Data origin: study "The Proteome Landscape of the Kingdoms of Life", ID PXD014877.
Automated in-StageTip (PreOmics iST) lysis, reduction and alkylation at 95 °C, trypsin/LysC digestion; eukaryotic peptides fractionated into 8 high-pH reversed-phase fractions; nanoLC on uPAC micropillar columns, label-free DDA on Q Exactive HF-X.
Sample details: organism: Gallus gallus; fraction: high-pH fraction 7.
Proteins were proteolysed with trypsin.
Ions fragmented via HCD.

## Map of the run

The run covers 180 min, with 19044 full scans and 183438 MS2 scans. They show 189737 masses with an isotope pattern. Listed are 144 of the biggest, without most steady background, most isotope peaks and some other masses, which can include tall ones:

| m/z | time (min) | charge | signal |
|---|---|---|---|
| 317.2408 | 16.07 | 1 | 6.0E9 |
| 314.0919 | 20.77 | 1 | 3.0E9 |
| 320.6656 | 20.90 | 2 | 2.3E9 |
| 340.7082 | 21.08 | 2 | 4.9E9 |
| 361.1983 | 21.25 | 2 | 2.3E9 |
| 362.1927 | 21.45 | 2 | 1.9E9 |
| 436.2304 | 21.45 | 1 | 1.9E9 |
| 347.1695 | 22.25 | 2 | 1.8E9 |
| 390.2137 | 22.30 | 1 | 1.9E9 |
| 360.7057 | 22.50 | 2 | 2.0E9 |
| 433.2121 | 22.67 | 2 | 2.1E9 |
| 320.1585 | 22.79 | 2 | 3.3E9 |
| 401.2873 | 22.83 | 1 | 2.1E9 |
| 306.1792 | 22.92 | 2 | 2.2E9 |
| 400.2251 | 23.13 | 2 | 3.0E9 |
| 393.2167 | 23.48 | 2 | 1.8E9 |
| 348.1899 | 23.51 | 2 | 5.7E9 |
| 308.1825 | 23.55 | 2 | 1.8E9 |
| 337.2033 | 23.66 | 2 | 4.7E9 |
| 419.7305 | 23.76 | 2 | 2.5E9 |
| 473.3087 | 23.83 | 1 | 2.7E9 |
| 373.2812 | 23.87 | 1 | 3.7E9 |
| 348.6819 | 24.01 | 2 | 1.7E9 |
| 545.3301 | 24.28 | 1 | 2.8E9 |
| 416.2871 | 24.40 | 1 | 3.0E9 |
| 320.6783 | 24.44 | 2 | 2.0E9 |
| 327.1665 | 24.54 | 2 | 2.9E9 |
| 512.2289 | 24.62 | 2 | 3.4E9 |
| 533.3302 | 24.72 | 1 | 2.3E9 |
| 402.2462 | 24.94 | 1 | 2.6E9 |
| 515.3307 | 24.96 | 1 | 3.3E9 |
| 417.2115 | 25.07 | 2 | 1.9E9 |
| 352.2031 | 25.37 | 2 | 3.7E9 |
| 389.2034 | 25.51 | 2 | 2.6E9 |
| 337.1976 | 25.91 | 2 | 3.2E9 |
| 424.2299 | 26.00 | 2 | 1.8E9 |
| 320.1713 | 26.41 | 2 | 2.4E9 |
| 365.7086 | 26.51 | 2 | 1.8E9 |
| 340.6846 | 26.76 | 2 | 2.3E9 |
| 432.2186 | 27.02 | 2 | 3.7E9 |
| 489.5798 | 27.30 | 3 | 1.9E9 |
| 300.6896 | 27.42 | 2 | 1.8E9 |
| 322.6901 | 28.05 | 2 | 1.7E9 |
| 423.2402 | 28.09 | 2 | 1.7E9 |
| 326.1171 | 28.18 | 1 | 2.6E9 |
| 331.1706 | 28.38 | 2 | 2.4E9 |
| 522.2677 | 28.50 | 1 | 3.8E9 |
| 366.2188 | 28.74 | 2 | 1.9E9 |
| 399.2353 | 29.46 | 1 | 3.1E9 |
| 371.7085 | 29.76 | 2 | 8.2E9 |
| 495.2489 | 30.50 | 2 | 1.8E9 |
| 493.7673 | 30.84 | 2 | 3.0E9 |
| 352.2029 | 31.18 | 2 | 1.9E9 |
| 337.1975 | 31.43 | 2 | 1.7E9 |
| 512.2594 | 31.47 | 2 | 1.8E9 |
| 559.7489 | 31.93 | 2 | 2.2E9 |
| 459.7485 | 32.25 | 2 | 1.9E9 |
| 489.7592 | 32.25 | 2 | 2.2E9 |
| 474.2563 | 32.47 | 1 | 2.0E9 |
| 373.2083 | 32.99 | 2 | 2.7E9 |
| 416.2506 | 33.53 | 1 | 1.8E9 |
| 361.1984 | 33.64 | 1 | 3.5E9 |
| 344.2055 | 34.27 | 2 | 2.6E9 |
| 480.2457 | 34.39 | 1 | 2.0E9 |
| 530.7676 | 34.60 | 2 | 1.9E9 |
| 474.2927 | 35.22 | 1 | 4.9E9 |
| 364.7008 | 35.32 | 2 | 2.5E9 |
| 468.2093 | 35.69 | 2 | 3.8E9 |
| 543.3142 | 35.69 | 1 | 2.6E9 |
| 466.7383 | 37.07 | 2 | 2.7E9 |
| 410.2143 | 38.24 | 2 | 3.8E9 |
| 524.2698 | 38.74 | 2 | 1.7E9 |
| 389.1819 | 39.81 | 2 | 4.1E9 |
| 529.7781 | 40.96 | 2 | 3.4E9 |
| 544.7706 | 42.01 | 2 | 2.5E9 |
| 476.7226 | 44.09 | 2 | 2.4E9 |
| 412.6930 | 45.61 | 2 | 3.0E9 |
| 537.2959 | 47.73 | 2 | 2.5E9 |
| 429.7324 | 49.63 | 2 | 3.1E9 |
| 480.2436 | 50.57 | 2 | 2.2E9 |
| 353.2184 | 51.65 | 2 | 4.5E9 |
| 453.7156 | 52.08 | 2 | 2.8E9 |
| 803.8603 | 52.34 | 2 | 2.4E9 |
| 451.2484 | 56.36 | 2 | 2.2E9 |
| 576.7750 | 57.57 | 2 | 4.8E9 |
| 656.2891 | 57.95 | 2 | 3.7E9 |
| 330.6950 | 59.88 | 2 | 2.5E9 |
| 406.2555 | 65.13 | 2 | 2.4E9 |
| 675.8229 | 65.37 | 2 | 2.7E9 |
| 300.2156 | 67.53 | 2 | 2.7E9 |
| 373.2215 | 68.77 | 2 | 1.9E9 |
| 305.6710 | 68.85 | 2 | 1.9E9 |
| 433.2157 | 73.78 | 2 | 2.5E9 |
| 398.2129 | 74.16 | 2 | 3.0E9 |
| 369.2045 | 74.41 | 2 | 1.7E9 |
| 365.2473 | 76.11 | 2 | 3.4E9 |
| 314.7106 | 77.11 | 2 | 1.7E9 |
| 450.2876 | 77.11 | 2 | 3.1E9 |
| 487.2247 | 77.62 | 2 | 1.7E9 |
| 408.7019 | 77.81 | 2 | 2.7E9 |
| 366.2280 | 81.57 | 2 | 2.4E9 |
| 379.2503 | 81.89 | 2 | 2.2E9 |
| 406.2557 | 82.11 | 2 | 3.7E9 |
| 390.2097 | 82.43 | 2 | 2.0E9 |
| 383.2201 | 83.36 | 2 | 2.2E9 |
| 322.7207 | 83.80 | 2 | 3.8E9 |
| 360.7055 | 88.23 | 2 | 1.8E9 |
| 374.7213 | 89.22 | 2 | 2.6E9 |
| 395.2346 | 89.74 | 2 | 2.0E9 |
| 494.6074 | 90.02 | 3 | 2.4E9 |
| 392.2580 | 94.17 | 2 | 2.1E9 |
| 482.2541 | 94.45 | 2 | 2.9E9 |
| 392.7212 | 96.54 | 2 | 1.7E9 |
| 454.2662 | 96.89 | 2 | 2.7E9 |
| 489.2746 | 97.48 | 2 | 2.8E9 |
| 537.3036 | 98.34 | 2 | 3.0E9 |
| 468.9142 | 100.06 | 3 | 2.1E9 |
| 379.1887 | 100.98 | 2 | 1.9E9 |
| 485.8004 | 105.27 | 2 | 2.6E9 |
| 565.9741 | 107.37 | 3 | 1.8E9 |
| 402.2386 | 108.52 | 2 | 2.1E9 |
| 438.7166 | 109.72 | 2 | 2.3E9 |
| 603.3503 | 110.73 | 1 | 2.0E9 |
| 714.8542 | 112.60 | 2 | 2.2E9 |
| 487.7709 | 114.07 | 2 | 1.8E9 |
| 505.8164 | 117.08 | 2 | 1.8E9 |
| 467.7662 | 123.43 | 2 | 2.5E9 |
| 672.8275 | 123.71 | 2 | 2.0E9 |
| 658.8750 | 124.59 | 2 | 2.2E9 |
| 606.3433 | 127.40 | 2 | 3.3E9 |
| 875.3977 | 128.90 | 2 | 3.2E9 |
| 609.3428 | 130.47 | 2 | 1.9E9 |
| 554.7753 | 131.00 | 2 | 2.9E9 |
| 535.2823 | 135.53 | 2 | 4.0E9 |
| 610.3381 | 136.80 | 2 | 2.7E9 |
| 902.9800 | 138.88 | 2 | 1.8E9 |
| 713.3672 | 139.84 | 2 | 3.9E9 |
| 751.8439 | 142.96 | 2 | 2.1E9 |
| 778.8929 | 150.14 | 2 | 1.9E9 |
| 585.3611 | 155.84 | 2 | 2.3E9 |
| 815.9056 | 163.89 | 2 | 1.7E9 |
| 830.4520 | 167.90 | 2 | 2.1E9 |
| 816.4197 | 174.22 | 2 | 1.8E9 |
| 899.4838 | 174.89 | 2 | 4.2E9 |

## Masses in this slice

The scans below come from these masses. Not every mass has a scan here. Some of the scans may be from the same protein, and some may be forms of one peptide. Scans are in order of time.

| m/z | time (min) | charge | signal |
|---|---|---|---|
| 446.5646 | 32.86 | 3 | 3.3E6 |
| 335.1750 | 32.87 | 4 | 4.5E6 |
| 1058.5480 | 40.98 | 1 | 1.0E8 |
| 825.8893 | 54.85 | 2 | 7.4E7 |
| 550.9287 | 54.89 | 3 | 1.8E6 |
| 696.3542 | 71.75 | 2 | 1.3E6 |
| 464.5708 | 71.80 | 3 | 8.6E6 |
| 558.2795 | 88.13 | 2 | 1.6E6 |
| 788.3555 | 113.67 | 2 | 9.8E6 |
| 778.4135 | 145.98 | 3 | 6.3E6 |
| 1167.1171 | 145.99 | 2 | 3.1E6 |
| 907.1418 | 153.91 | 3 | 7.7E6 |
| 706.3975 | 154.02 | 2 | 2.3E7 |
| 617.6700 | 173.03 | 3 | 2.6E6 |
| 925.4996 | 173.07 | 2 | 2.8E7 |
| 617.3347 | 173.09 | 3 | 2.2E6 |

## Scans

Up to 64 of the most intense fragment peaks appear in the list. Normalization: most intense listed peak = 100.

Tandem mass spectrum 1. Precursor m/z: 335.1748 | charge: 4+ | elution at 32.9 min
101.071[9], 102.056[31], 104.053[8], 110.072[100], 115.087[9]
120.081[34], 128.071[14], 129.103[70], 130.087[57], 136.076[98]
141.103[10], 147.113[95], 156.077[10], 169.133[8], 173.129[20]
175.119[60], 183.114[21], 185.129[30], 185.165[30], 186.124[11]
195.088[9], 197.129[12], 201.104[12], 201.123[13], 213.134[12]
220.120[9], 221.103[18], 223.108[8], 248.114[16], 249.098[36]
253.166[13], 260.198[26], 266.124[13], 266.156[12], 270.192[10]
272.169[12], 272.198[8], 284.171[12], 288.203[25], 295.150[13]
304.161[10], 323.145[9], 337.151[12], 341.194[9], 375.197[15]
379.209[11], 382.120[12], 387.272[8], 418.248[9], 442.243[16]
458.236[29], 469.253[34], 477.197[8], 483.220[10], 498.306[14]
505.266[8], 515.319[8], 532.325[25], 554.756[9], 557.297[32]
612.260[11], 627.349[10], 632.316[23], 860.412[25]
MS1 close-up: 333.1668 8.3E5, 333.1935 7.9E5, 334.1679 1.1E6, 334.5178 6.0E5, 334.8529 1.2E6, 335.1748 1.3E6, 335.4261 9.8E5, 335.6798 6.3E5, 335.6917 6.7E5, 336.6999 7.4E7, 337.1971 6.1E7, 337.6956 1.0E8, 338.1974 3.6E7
Top candidate: VIQHPMYGAGHK (0.99)
Protein: Dual E2 ubiquitin-conjugating enzyme/E3 ubiquitin-protein ligase BIRC6 (BIRC6, A0A8V0XP61)
Matched peaks: 101.071 -> imm Q, 104.053 -> imm M, 110.072 -> imm H, 129.103 -> y1-H2O, 130.087 -> y1-NH3, 136.076 -> imm Y, 147.113 -> y1, 185.165 -> a2, 266.124 -> internal AGH, 284.171 -> y2, 323.145 -> internal GAGH, 341.194 -> y3, 379.209 -> internal IQH, 469.253 -> y5, 554.756 -> y10-NH3^2, 632.316 -> y6, 860.412 -> y8

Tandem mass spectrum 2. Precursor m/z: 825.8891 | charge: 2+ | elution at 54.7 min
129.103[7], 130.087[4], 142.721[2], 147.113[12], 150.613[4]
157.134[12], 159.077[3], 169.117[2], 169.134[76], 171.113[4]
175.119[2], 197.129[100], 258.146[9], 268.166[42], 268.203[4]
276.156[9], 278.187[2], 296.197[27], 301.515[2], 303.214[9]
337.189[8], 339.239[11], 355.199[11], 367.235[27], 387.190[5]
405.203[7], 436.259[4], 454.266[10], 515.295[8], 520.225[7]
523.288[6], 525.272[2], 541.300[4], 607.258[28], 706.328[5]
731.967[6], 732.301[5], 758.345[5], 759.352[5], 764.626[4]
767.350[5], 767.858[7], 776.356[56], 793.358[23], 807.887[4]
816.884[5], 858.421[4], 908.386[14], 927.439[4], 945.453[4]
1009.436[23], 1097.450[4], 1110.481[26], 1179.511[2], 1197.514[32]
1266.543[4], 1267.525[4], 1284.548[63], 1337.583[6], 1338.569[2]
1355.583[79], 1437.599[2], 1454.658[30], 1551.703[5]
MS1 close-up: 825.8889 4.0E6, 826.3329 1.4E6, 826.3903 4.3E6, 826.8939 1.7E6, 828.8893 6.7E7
Top candidate: VPVASSTTDSVSDEEK (0.99)
Protein: Dual E2 ubiquitin-conjugating enzyme/E3 ubiquitin-protein ligase BIRC6 (BIRC6, A0A8V0XP61)
Matched peaks: 129.103 -> y1-H2O, 130.087 -> y1-NH3, 147.113 -> y1, 159.077 -> internal AS, 169.134 -> a2, 171.113 -> internal VA, 197.129 -> b2, 258.146 -> y2-H2O, 268.166 -> internal PVA, 268.203 -> a3, 276.156 -> y2, 278.187 -> b3-H2O, 296.197 -> b3, 339.239 -> a4, 355.199 -> internal PVAS, 367.235 -> b4, 387.190 -> y3-H2O, 405.203 -> y3, 436.259 -> b5-H2O, 454.266 -> b5, 520.225 -> y4, 523.288 -> b6-H2O, 541.300 -> b6, 607.258 -> y5, 706.328 -> y6, 767.350 -> y15-H2O^2, 767.858 -> y15-H2O^2 13C, 776.356 -> y15^2, 793.358 -> y7, 816.884 -> parent-H2O^2, 858.421 -> b9, 908.386 -> y8, 927.439 -> b10-H2O, 945.453 -> b10, 1009.436 -> y9, 1110.481 -> y10, 1179.511 -> y11-H2O, 1197.514 -> y11, 1266.543 -> y12-H2O, 1267.525 -> y12-NH3, 1284.548 -> y12, 1337.583 -> y13-H2O, 1355.583 -> y13, 1454.658 -> y14, 1551.703 -> y15

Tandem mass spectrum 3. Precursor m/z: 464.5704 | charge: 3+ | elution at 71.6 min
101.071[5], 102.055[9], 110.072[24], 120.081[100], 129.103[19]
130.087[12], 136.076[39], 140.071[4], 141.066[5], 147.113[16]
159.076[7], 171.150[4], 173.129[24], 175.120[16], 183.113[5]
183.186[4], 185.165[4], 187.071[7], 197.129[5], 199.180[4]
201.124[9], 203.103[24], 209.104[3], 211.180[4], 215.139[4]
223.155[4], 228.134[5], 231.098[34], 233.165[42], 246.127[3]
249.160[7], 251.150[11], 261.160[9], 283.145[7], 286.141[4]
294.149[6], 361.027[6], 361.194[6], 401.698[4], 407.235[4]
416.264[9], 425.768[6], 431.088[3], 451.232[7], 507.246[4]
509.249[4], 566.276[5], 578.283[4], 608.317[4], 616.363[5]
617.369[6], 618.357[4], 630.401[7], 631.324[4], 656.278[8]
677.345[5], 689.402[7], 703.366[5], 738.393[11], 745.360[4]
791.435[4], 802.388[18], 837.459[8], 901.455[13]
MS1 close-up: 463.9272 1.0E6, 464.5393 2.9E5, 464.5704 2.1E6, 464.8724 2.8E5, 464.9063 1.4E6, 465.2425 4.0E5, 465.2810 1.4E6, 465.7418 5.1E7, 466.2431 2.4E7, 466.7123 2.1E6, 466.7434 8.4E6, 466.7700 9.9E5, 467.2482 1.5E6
Top candidate: FLTEVGNSHIM[Oxidation]K (0.99)
Protein: Dual E2 ubiquitin-conjugating enzyme/E3 ubiquitin-protein ligase BIRC6 (BIRC6, A0A8V0XP61)
Matched peaks: 102.055 -> imm E, 110.072 -> imm H, 120.081 -> imm F, 129.103 -> y1-H2O, 130.087 -> y1-NH3, 147.113 -> y1, 197.129 -> internal LT-H2O, 203.103 -> internal TE-CO, 215.139 -> internal LT, 223.155 -> internal HI-CO, 231.098 -> internal TE, 233.165 -> a2, 251.150 -> internal HI, 261.160 -> b2, 286.141 -> internal EVG, 294.149 -> y2, 401.698 -> y7^2, 407.235 -> y3, 451.232 -> y8^2, 507.246 -> y9-NH3^2, 566.276 -> y10^2, 631.324 -> y5, 738.393 -> y7-CH4SO, 745.360 -> y6, 802.388 -> y7, 837.459 -> y8-CH4SO, 901.455 -> y8

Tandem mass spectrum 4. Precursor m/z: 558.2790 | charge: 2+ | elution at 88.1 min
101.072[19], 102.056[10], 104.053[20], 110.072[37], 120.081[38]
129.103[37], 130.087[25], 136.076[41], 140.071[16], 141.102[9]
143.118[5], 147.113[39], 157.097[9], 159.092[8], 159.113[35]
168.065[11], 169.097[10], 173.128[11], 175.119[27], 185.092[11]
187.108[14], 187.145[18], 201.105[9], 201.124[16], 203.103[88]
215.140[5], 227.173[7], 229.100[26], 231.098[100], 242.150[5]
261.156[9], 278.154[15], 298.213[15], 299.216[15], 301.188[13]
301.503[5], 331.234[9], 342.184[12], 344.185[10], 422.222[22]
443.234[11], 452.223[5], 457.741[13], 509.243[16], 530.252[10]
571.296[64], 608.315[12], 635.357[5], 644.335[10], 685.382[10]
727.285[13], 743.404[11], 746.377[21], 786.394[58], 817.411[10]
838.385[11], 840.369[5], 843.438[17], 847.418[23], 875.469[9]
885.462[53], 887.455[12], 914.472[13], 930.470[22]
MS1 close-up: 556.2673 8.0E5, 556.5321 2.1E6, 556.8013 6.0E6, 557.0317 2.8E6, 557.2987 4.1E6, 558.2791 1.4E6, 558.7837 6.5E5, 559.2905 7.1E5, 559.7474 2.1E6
Top candidate: TEVGNSHIMK (0.65); else anything else (0.35)
Protein: Dual E2 ubiquitin-conjugating enzyme/E3 ubiquitin-protein ligase BIRC6 (BIRC6, A0A8V0XP61), if the peptide is right
Matched peaks: 102.056 -> imm E, 104.053 -> imm M, 110.072 -> imm H, 129.103 -> y1-H2O, 130.087 -> y1-NH3, 147.113 -> y1, 203.103 -> a2, 231.098 -> b2, 278.154 -> y2, 443.234 -> y8^2, 452.223 -> internal NSHI, 786.394 -> y7, 885.462 -> y8

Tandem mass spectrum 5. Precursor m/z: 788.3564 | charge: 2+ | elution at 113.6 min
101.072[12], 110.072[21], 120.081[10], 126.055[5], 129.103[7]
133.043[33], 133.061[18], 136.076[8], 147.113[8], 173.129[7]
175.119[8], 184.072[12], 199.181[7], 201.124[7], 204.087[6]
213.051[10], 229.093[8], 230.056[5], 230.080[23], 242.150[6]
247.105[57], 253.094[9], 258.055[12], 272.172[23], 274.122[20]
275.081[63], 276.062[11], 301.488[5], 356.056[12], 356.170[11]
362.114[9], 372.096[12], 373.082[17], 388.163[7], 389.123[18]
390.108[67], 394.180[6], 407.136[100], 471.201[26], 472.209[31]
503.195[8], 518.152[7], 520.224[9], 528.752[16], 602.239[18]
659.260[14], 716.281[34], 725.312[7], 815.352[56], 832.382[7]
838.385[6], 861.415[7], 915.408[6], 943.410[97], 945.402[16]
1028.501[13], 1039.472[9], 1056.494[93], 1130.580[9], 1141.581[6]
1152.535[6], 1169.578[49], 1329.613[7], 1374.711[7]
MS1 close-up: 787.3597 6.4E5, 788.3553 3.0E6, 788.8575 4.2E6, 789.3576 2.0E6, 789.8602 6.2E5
Top candidate: AFHDMGGVQLIC[Carbamidomethyl]NN (0.99)
Protein: Dual E2 ubiquitin-conjugating enzyme/E3 ubiquitin-protein ligase BIRC6 (BIRC6, A0A8V0XP61)
Matched peaks: 101.072 -> imm Q, 110.072 -> imm H, 120.081 -> imm F, 133.043 -> imm C(cam), 133.061 -> y1, 229.093 -> y2-H2O, 230.080 -> y2-NH3, 242.150 -> internal QL, 247.105 -> y2, 253.094 -> internal HD, 274.122 -> internal IC[Carbamidomethyl], 275.081 -> internal C[Carbamidomethyl]N, 356.170 -> b3, 388.163 -> internal IC[Carbamidomethyl]N, 389.123 -> y3-H2O, 390.108 -> y3-NH3, 407.136 -> y3, 471.201 -> b4, 472.209 -> b9^2, 503.195 -> y4-NH3, 520.224 -> y4, 528.752 -> b10^2, 602.239 -> b5, 659.260 -> b6, 716.281 -> b7, 815.352 -> b8, 943.410 -> b9, 1028.501 -> a10, 1039.472 -> b10-NH3, 1056.494 -> b10, 1141.581 -> a11, 1169.578 -> b11, 1329.613 -> b12

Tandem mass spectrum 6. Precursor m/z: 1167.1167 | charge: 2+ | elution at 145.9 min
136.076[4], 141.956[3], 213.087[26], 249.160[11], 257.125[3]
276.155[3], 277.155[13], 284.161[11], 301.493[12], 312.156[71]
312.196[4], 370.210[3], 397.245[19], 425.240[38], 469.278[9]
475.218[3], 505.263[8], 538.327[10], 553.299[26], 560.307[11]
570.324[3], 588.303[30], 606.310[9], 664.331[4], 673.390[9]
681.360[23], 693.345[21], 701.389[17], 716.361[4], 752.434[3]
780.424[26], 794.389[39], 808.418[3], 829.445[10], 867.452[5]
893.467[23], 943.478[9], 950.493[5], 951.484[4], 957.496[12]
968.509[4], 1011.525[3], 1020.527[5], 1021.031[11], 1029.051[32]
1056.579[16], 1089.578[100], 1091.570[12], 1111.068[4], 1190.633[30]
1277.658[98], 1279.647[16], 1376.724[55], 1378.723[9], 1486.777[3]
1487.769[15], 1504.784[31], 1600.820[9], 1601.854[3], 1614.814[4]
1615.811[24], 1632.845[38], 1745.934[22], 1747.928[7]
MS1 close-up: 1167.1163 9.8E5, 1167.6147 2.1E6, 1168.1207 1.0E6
Top candidate: LYPDVIQQVSTPVVTSTTQEK (0.99)
Protein: Dual E2 ubiquitin-conjugating enzyme/E3 ubiquitin-protein ligase BIRC6 (BIRC6, A0A8V0XP61)
Matched peaks: 136.076 -> imm Y, 213.087 -> internal PD, 249.160 -> a2, 257.125 -> internal QQ, 276.155 -> y2, 277.155 -> b2, 312.156 -> internal PDV, 370.210 -> internal IQQ, 397.245 -> internal TPVV, 425.240 -> internal PDVI, 469.278 -> internal VIQQ, 475.218 -> internal YPDV, 505.263 -> y4, 553.299 -> internal PDVIQ, 560.307 -> a5, 588.303 -> b5, 606.310 -> y5, 673.390 -> a6, 681.360 -> internal PDVIQQ, 693.345 -> y6, 701.389 -> b6, 794.389 -> y7, 808.418 -> y15-NH3^2, 829.445 -> b7, 893.467 -> y8, 957.496 -> b8, 1020.527 -> y19-NH3^2, 1029.051 -> y19^2, 1056.579 -> b9, 1089.578 -> y10, 1190.633 -> y11, 1277.658 -> y12, 1376.724 -> y13, 1486.777 -> y14-H2O, 1487.769 -> y14-NH3, 1504.784 -> y14, 1614.814 -> y15-H2O, 1615.811 -> y15-NH3, 1632.845 -> y15, 1745.934 -> y16

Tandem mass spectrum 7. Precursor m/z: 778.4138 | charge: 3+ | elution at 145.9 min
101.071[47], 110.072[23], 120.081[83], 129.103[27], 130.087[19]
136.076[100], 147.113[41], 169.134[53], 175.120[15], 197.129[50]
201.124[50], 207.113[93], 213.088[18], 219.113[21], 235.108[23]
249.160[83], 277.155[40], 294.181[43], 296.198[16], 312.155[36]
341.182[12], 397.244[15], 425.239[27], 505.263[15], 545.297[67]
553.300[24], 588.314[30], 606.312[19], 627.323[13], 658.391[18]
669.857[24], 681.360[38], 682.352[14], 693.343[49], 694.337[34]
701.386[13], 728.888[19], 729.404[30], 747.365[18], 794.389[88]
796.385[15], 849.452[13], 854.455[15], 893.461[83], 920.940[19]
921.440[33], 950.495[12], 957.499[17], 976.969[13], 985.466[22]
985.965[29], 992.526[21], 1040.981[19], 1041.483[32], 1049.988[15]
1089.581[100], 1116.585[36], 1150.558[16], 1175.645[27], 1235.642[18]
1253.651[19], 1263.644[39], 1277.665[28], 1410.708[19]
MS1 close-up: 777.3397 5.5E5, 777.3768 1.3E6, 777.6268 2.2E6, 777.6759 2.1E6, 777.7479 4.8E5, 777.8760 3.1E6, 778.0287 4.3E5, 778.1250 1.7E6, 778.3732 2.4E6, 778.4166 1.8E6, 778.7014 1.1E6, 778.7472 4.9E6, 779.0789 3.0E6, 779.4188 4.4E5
Same neutral mass as scan 6, at another charge and at about the same time. Recurring here: that scan's b8, y4, y5, y6, y7, y8, y10 and y12.
Top candidate: LYPDVIQQVSTPVVTSTTQEK (0.99)
Protein: Dual E2 ubiquitin-conjugating enzyme/E3 ubiquitin-protein ligase BIRC6 (BIRC6, A0A8V0XP61)
Matched peaks: 101.071 -> imm Q, 129.103 -> y1-H2O, 130.087 -> y1-NH3, 136.076 -> imm Y, 147.113 -> y1, 249.160 -> a2, 277.155 -> b2, 296.198 -> internal PVV, 312.155 -> internal PDV, 397.244 -> internal TPVV, 425.239 -> internal PDVI, 505.263 -> y4, 545.297 -> y10^2, 553.300 -> internal PDVIQ, 606.312 -> y5, 681.360 -> internal PDVIQQ, 693.343 -> y6, 701.386 -> b6, 794.389 -> y7, 893.461 -> y8, 957.499 -> b8, 992.526 -> y9, 1089.581 -> y10, 1277.665 -> y12

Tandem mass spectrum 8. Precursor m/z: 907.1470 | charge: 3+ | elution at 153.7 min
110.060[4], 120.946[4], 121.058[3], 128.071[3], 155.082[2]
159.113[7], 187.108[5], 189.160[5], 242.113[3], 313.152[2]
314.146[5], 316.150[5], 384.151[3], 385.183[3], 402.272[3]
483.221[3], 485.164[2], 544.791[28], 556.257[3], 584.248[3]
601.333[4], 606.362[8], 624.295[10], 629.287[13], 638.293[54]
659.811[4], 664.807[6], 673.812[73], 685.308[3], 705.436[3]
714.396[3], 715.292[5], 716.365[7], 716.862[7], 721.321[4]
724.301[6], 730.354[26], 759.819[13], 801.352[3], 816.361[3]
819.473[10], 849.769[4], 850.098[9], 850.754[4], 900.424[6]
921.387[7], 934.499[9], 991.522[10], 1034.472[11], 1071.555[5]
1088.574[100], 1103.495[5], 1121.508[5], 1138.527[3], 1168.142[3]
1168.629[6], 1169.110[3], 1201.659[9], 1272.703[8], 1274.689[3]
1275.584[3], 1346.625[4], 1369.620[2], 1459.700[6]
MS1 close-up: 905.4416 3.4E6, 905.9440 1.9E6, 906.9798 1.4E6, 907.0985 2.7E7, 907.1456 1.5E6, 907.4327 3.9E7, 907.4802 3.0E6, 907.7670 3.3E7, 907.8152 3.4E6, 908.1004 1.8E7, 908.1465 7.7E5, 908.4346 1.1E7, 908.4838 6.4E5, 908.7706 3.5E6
Top candidate: NAQAPLALTESHLATLAASSQSPEAIK (0.60); else anything else (0.40)
Protein: Dual E2 ubiquitin-conjugating enzyme/E3 ubiquitin-protein ligase BIRC6 (BIRC6, A0A8V0XP61), if the peptide is right
Matched peaks: 314.146 -> b3, 544.791 -> y11^2, 601.333 -> y12^2, 1071.555 -> y11-NH3, 1088.574 -> y11, 1168.142 -> y23^2, 1201.659 -> y12

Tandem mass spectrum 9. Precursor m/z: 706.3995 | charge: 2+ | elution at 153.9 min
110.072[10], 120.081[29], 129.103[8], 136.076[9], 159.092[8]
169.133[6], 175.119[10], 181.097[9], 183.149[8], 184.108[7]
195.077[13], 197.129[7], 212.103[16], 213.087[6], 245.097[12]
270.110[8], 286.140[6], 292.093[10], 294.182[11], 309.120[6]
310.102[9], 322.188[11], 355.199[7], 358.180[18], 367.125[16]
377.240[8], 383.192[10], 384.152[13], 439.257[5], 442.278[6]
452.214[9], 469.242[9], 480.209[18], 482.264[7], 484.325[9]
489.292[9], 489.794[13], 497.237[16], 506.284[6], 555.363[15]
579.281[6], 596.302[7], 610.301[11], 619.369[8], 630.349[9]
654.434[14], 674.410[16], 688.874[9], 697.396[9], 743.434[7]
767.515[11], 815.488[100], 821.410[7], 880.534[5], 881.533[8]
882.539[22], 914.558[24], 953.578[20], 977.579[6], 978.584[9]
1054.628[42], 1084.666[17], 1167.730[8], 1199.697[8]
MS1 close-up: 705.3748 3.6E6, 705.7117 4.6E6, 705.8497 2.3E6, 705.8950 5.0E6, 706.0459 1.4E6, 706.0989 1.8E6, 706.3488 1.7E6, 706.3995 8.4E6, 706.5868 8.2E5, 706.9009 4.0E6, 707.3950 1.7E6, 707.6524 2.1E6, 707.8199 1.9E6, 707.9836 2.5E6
Top candidate: M[Oxidation]PITADLVAPVLR (0.99)
Protein: Dual E2 ubiquitin-conjugating enzyme/E3 ubiquitin-protein ligase BIRC6 (BIRC6, A0A8V0XP61)
Matched peaks: 175.119 -> y1, 181.097 -> b2-CH4SO, 245.097 -> b2, 294.182 -> b3-CH4SO, 358.180 -> b3, 484.325 -> y4, 555.363 -> y5, 654.434 -> y6, 697.396 -> parent-H2O^2, 767.515 -> y7, 882.539 -> y8, 953.578 -> y9, 1054.628 -> y10

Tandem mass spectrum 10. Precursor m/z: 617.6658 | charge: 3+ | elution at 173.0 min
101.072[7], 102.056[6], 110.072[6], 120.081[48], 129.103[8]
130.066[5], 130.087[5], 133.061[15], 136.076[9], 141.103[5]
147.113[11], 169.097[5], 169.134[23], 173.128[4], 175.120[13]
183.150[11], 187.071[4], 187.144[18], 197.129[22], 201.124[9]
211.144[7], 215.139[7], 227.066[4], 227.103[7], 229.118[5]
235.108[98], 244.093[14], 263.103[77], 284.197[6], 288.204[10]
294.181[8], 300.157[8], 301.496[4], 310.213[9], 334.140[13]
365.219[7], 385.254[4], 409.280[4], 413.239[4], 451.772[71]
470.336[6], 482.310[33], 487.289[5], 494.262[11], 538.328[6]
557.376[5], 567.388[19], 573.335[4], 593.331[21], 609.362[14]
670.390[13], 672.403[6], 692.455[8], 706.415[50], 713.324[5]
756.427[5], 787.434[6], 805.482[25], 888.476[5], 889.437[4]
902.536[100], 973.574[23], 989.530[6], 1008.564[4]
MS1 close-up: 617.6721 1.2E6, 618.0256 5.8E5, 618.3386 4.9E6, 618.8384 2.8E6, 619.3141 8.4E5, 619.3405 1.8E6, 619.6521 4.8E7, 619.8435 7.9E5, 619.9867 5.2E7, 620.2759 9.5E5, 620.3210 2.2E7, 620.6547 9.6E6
Top candidate: TLFSTTPLTTDDGVLLR as its M+1 isotope (0.90)
Protein: Dual E2 ubiquitin-conjugating enzyme/E3 ubiquitin-protein ligase BIRC6 (BIRC6, A0A8V0XP61)
Matched peaks: 120.081 -> imm F, 175.120 -> y1, 187.144 -> a2, 197.129 -> b2-H2O, 215.139 -> b2, 288.204 -> y2, 557.376 -> y5, 672.403 -> y6, 787.434 -> y7, 888.476 -> y8, 989.530 -> y9

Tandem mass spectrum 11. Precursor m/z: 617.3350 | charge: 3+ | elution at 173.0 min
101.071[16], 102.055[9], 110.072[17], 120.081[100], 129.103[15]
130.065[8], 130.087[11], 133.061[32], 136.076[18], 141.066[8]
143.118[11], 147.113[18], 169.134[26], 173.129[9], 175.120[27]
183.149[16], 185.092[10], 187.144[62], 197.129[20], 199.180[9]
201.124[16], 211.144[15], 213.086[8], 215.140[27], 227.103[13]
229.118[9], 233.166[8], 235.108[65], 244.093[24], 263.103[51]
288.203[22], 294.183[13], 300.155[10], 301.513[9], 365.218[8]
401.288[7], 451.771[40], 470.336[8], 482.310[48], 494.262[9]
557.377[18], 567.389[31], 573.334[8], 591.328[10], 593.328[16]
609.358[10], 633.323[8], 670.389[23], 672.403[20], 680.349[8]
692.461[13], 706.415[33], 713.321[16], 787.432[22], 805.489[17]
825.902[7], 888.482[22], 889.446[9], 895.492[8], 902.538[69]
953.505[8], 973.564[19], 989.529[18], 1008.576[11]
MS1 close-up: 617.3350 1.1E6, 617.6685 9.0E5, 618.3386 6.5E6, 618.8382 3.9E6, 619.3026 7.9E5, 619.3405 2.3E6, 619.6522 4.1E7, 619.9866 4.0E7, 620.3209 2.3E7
Top candidate: TLFSTTPLTTDDGVLLR (0.99)
Protein: Dual E2 ubiquitin-conjugating enzyme/E3 ubiquitin-protein ligase BIRC6 (BIRC6, A0A8V0XP61)
Matched peaks: 120.081 -> imm F, 175.120 -> y1, 187.144 -> a2, 197.129 -> b2-H2O, 215.140 -> b2, 288.203 -> y2, 300.155 -> internal TTP, 401.288 -> y3, 557.377 -> y5, 591.328 -> y11-H2O^2, 633.323 -> b6-H2O, 672.403 -> y6, 787.432 -> y7, 888.482 -> y8, 989.529 -> y9

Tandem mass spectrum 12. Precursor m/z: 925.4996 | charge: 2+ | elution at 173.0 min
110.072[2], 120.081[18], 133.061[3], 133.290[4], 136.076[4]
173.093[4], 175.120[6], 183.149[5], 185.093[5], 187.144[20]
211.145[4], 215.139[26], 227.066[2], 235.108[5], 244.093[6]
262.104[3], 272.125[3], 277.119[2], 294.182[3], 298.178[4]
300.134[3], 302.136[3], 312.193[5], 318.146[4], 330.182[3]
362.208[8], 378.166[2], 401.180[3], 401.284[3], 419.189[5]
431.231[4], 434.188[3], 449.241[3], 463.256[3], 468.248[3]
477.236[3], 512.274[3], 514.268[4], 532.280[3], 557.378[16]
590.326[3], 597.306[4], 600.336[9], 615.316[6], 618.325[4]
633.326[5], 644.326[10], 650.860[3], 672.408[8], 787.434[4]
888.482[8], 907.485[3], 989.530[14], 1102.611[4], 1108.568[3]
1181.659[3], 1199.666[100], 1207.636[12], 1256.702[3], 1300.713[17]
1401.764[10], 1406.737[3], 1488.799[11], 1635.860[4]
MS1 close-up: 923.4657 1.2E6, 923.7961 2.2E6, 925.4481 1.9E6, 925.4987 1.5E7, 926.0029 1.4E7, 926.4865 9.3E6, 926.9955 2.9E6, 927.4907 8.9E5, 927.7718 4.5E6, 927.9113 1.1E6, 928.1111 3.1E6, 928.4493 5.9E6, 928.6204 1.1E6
Same neutral mass as scan 11, in a different charge state and at about the same time. The peaks in common include that scan's b2, y1, y3, y5, y6, y7, y8 and y9.
Top candidate: TLFSTTPLTTDDGVLLR (0.99)
Protein: Dual E2 ubiquitin-conjugating enzyme/E3 ubiquitin-protein ligase BIRC6 (BIRC6, A0A8V0XP61)
Matched peaks: 120.081 -> imm F, 175.120 -> y1, 183.149 -> internal PL-CO, 187.144 -> a2, 211.145 -> internal PL, 215.139 -> b2, 235.108 -> internal FS, 272.125 -> internal DGV, 294.182 -> internal TPL-H2O, 312.193 -> internal TPL, 362.208 -> b3, 401.284 -> y3, 431.231 -> b4-H2O, 449.241 -> b4, 532.280 -> b5-H2O, 557.378 -> y5, 600.336 -> y11^2, 633.326 -> b6-H2O, 650.860 -> y12^2, 672.408 -> y6, 787.434 -> y7, 888.482 -> y8, 989.530 -> y9, 1102.611 -> y10, 1181.659 -> y11-H2O, 1199.666 -> y11, 1300.713 -> y12, 1401.764 -> y13, 1488.799 -> y14, 1635.860 -> y15

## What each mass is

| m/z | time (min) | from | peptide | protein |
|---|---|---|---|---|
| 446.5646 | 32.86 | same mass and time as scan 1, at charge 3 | VIQHPMYGAGHK | BIRC6 |
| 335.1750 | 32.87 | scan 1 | VIQHPMYGAGHK | BIRC6 |
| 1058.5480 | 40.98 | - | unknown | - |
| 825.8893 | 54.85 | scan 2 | VPVASSTTDSVSDEEK | BIRC6 |
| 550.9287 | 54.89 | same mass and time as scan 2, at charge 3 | VPVASSTTDSVSDEEK | BIRC6 |
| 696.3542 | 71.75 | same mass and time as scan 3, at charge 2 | FLTEVGNSHIM[Oxidation]K | BIRC6 |
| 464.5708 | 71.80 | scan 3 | FLTEVGNSHIM[Oxidation]K | BIRC6 |
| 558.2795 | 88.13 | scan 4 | TEVGNSHIMK (uncertain) | BIRC6, if the peptide is right |
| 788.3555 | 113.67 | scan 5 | AFHDMGGVQLIC[Carbamidomethyl]NN | BIRC6 |
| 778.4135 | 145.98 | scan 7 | LYPDVIQQVSTPVVTSTTQEK | BIRC6 |
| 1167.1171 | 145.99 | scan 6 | LYPDVIQQVSTPVVTSTTQEK | BIRC6 |
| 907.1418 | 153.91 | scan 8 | NAQAPLALTESHLATLAASSQSPEAIK (uncertain) | BIRC6, if the peptide is right |
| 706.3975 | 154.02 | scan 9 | M[Oxidation]PITADLVAPVLR | BIRC6 |
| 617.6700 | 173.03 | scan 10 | TLFSTTPLTTDDGVLLR as its M+1 isotope | BIRC6 |
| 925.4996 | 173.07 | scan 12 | TLFSTTPLTTDDGVLLR | BIRC6 |
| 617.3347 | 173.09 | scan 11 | TLFSTTPLTTDDGVLLR | BIRC6 |

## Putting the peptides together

- Scans 1, 2, 3, 5, 6, 7, 9, 10, 11 and 12: 7 peptides of Dual E2 ubiquitin-conjugating enzyme/E3 ubiquitin-protein ligase BIRC6 (BIRC6, A0A8V0XP61). These scans cover residues 2713-2728, 2866-2879, 3445-3469, 3612-3623, 3860-3880 and 3989-4005 of its 4626 residues. Scans 4 and 8 may belong here too.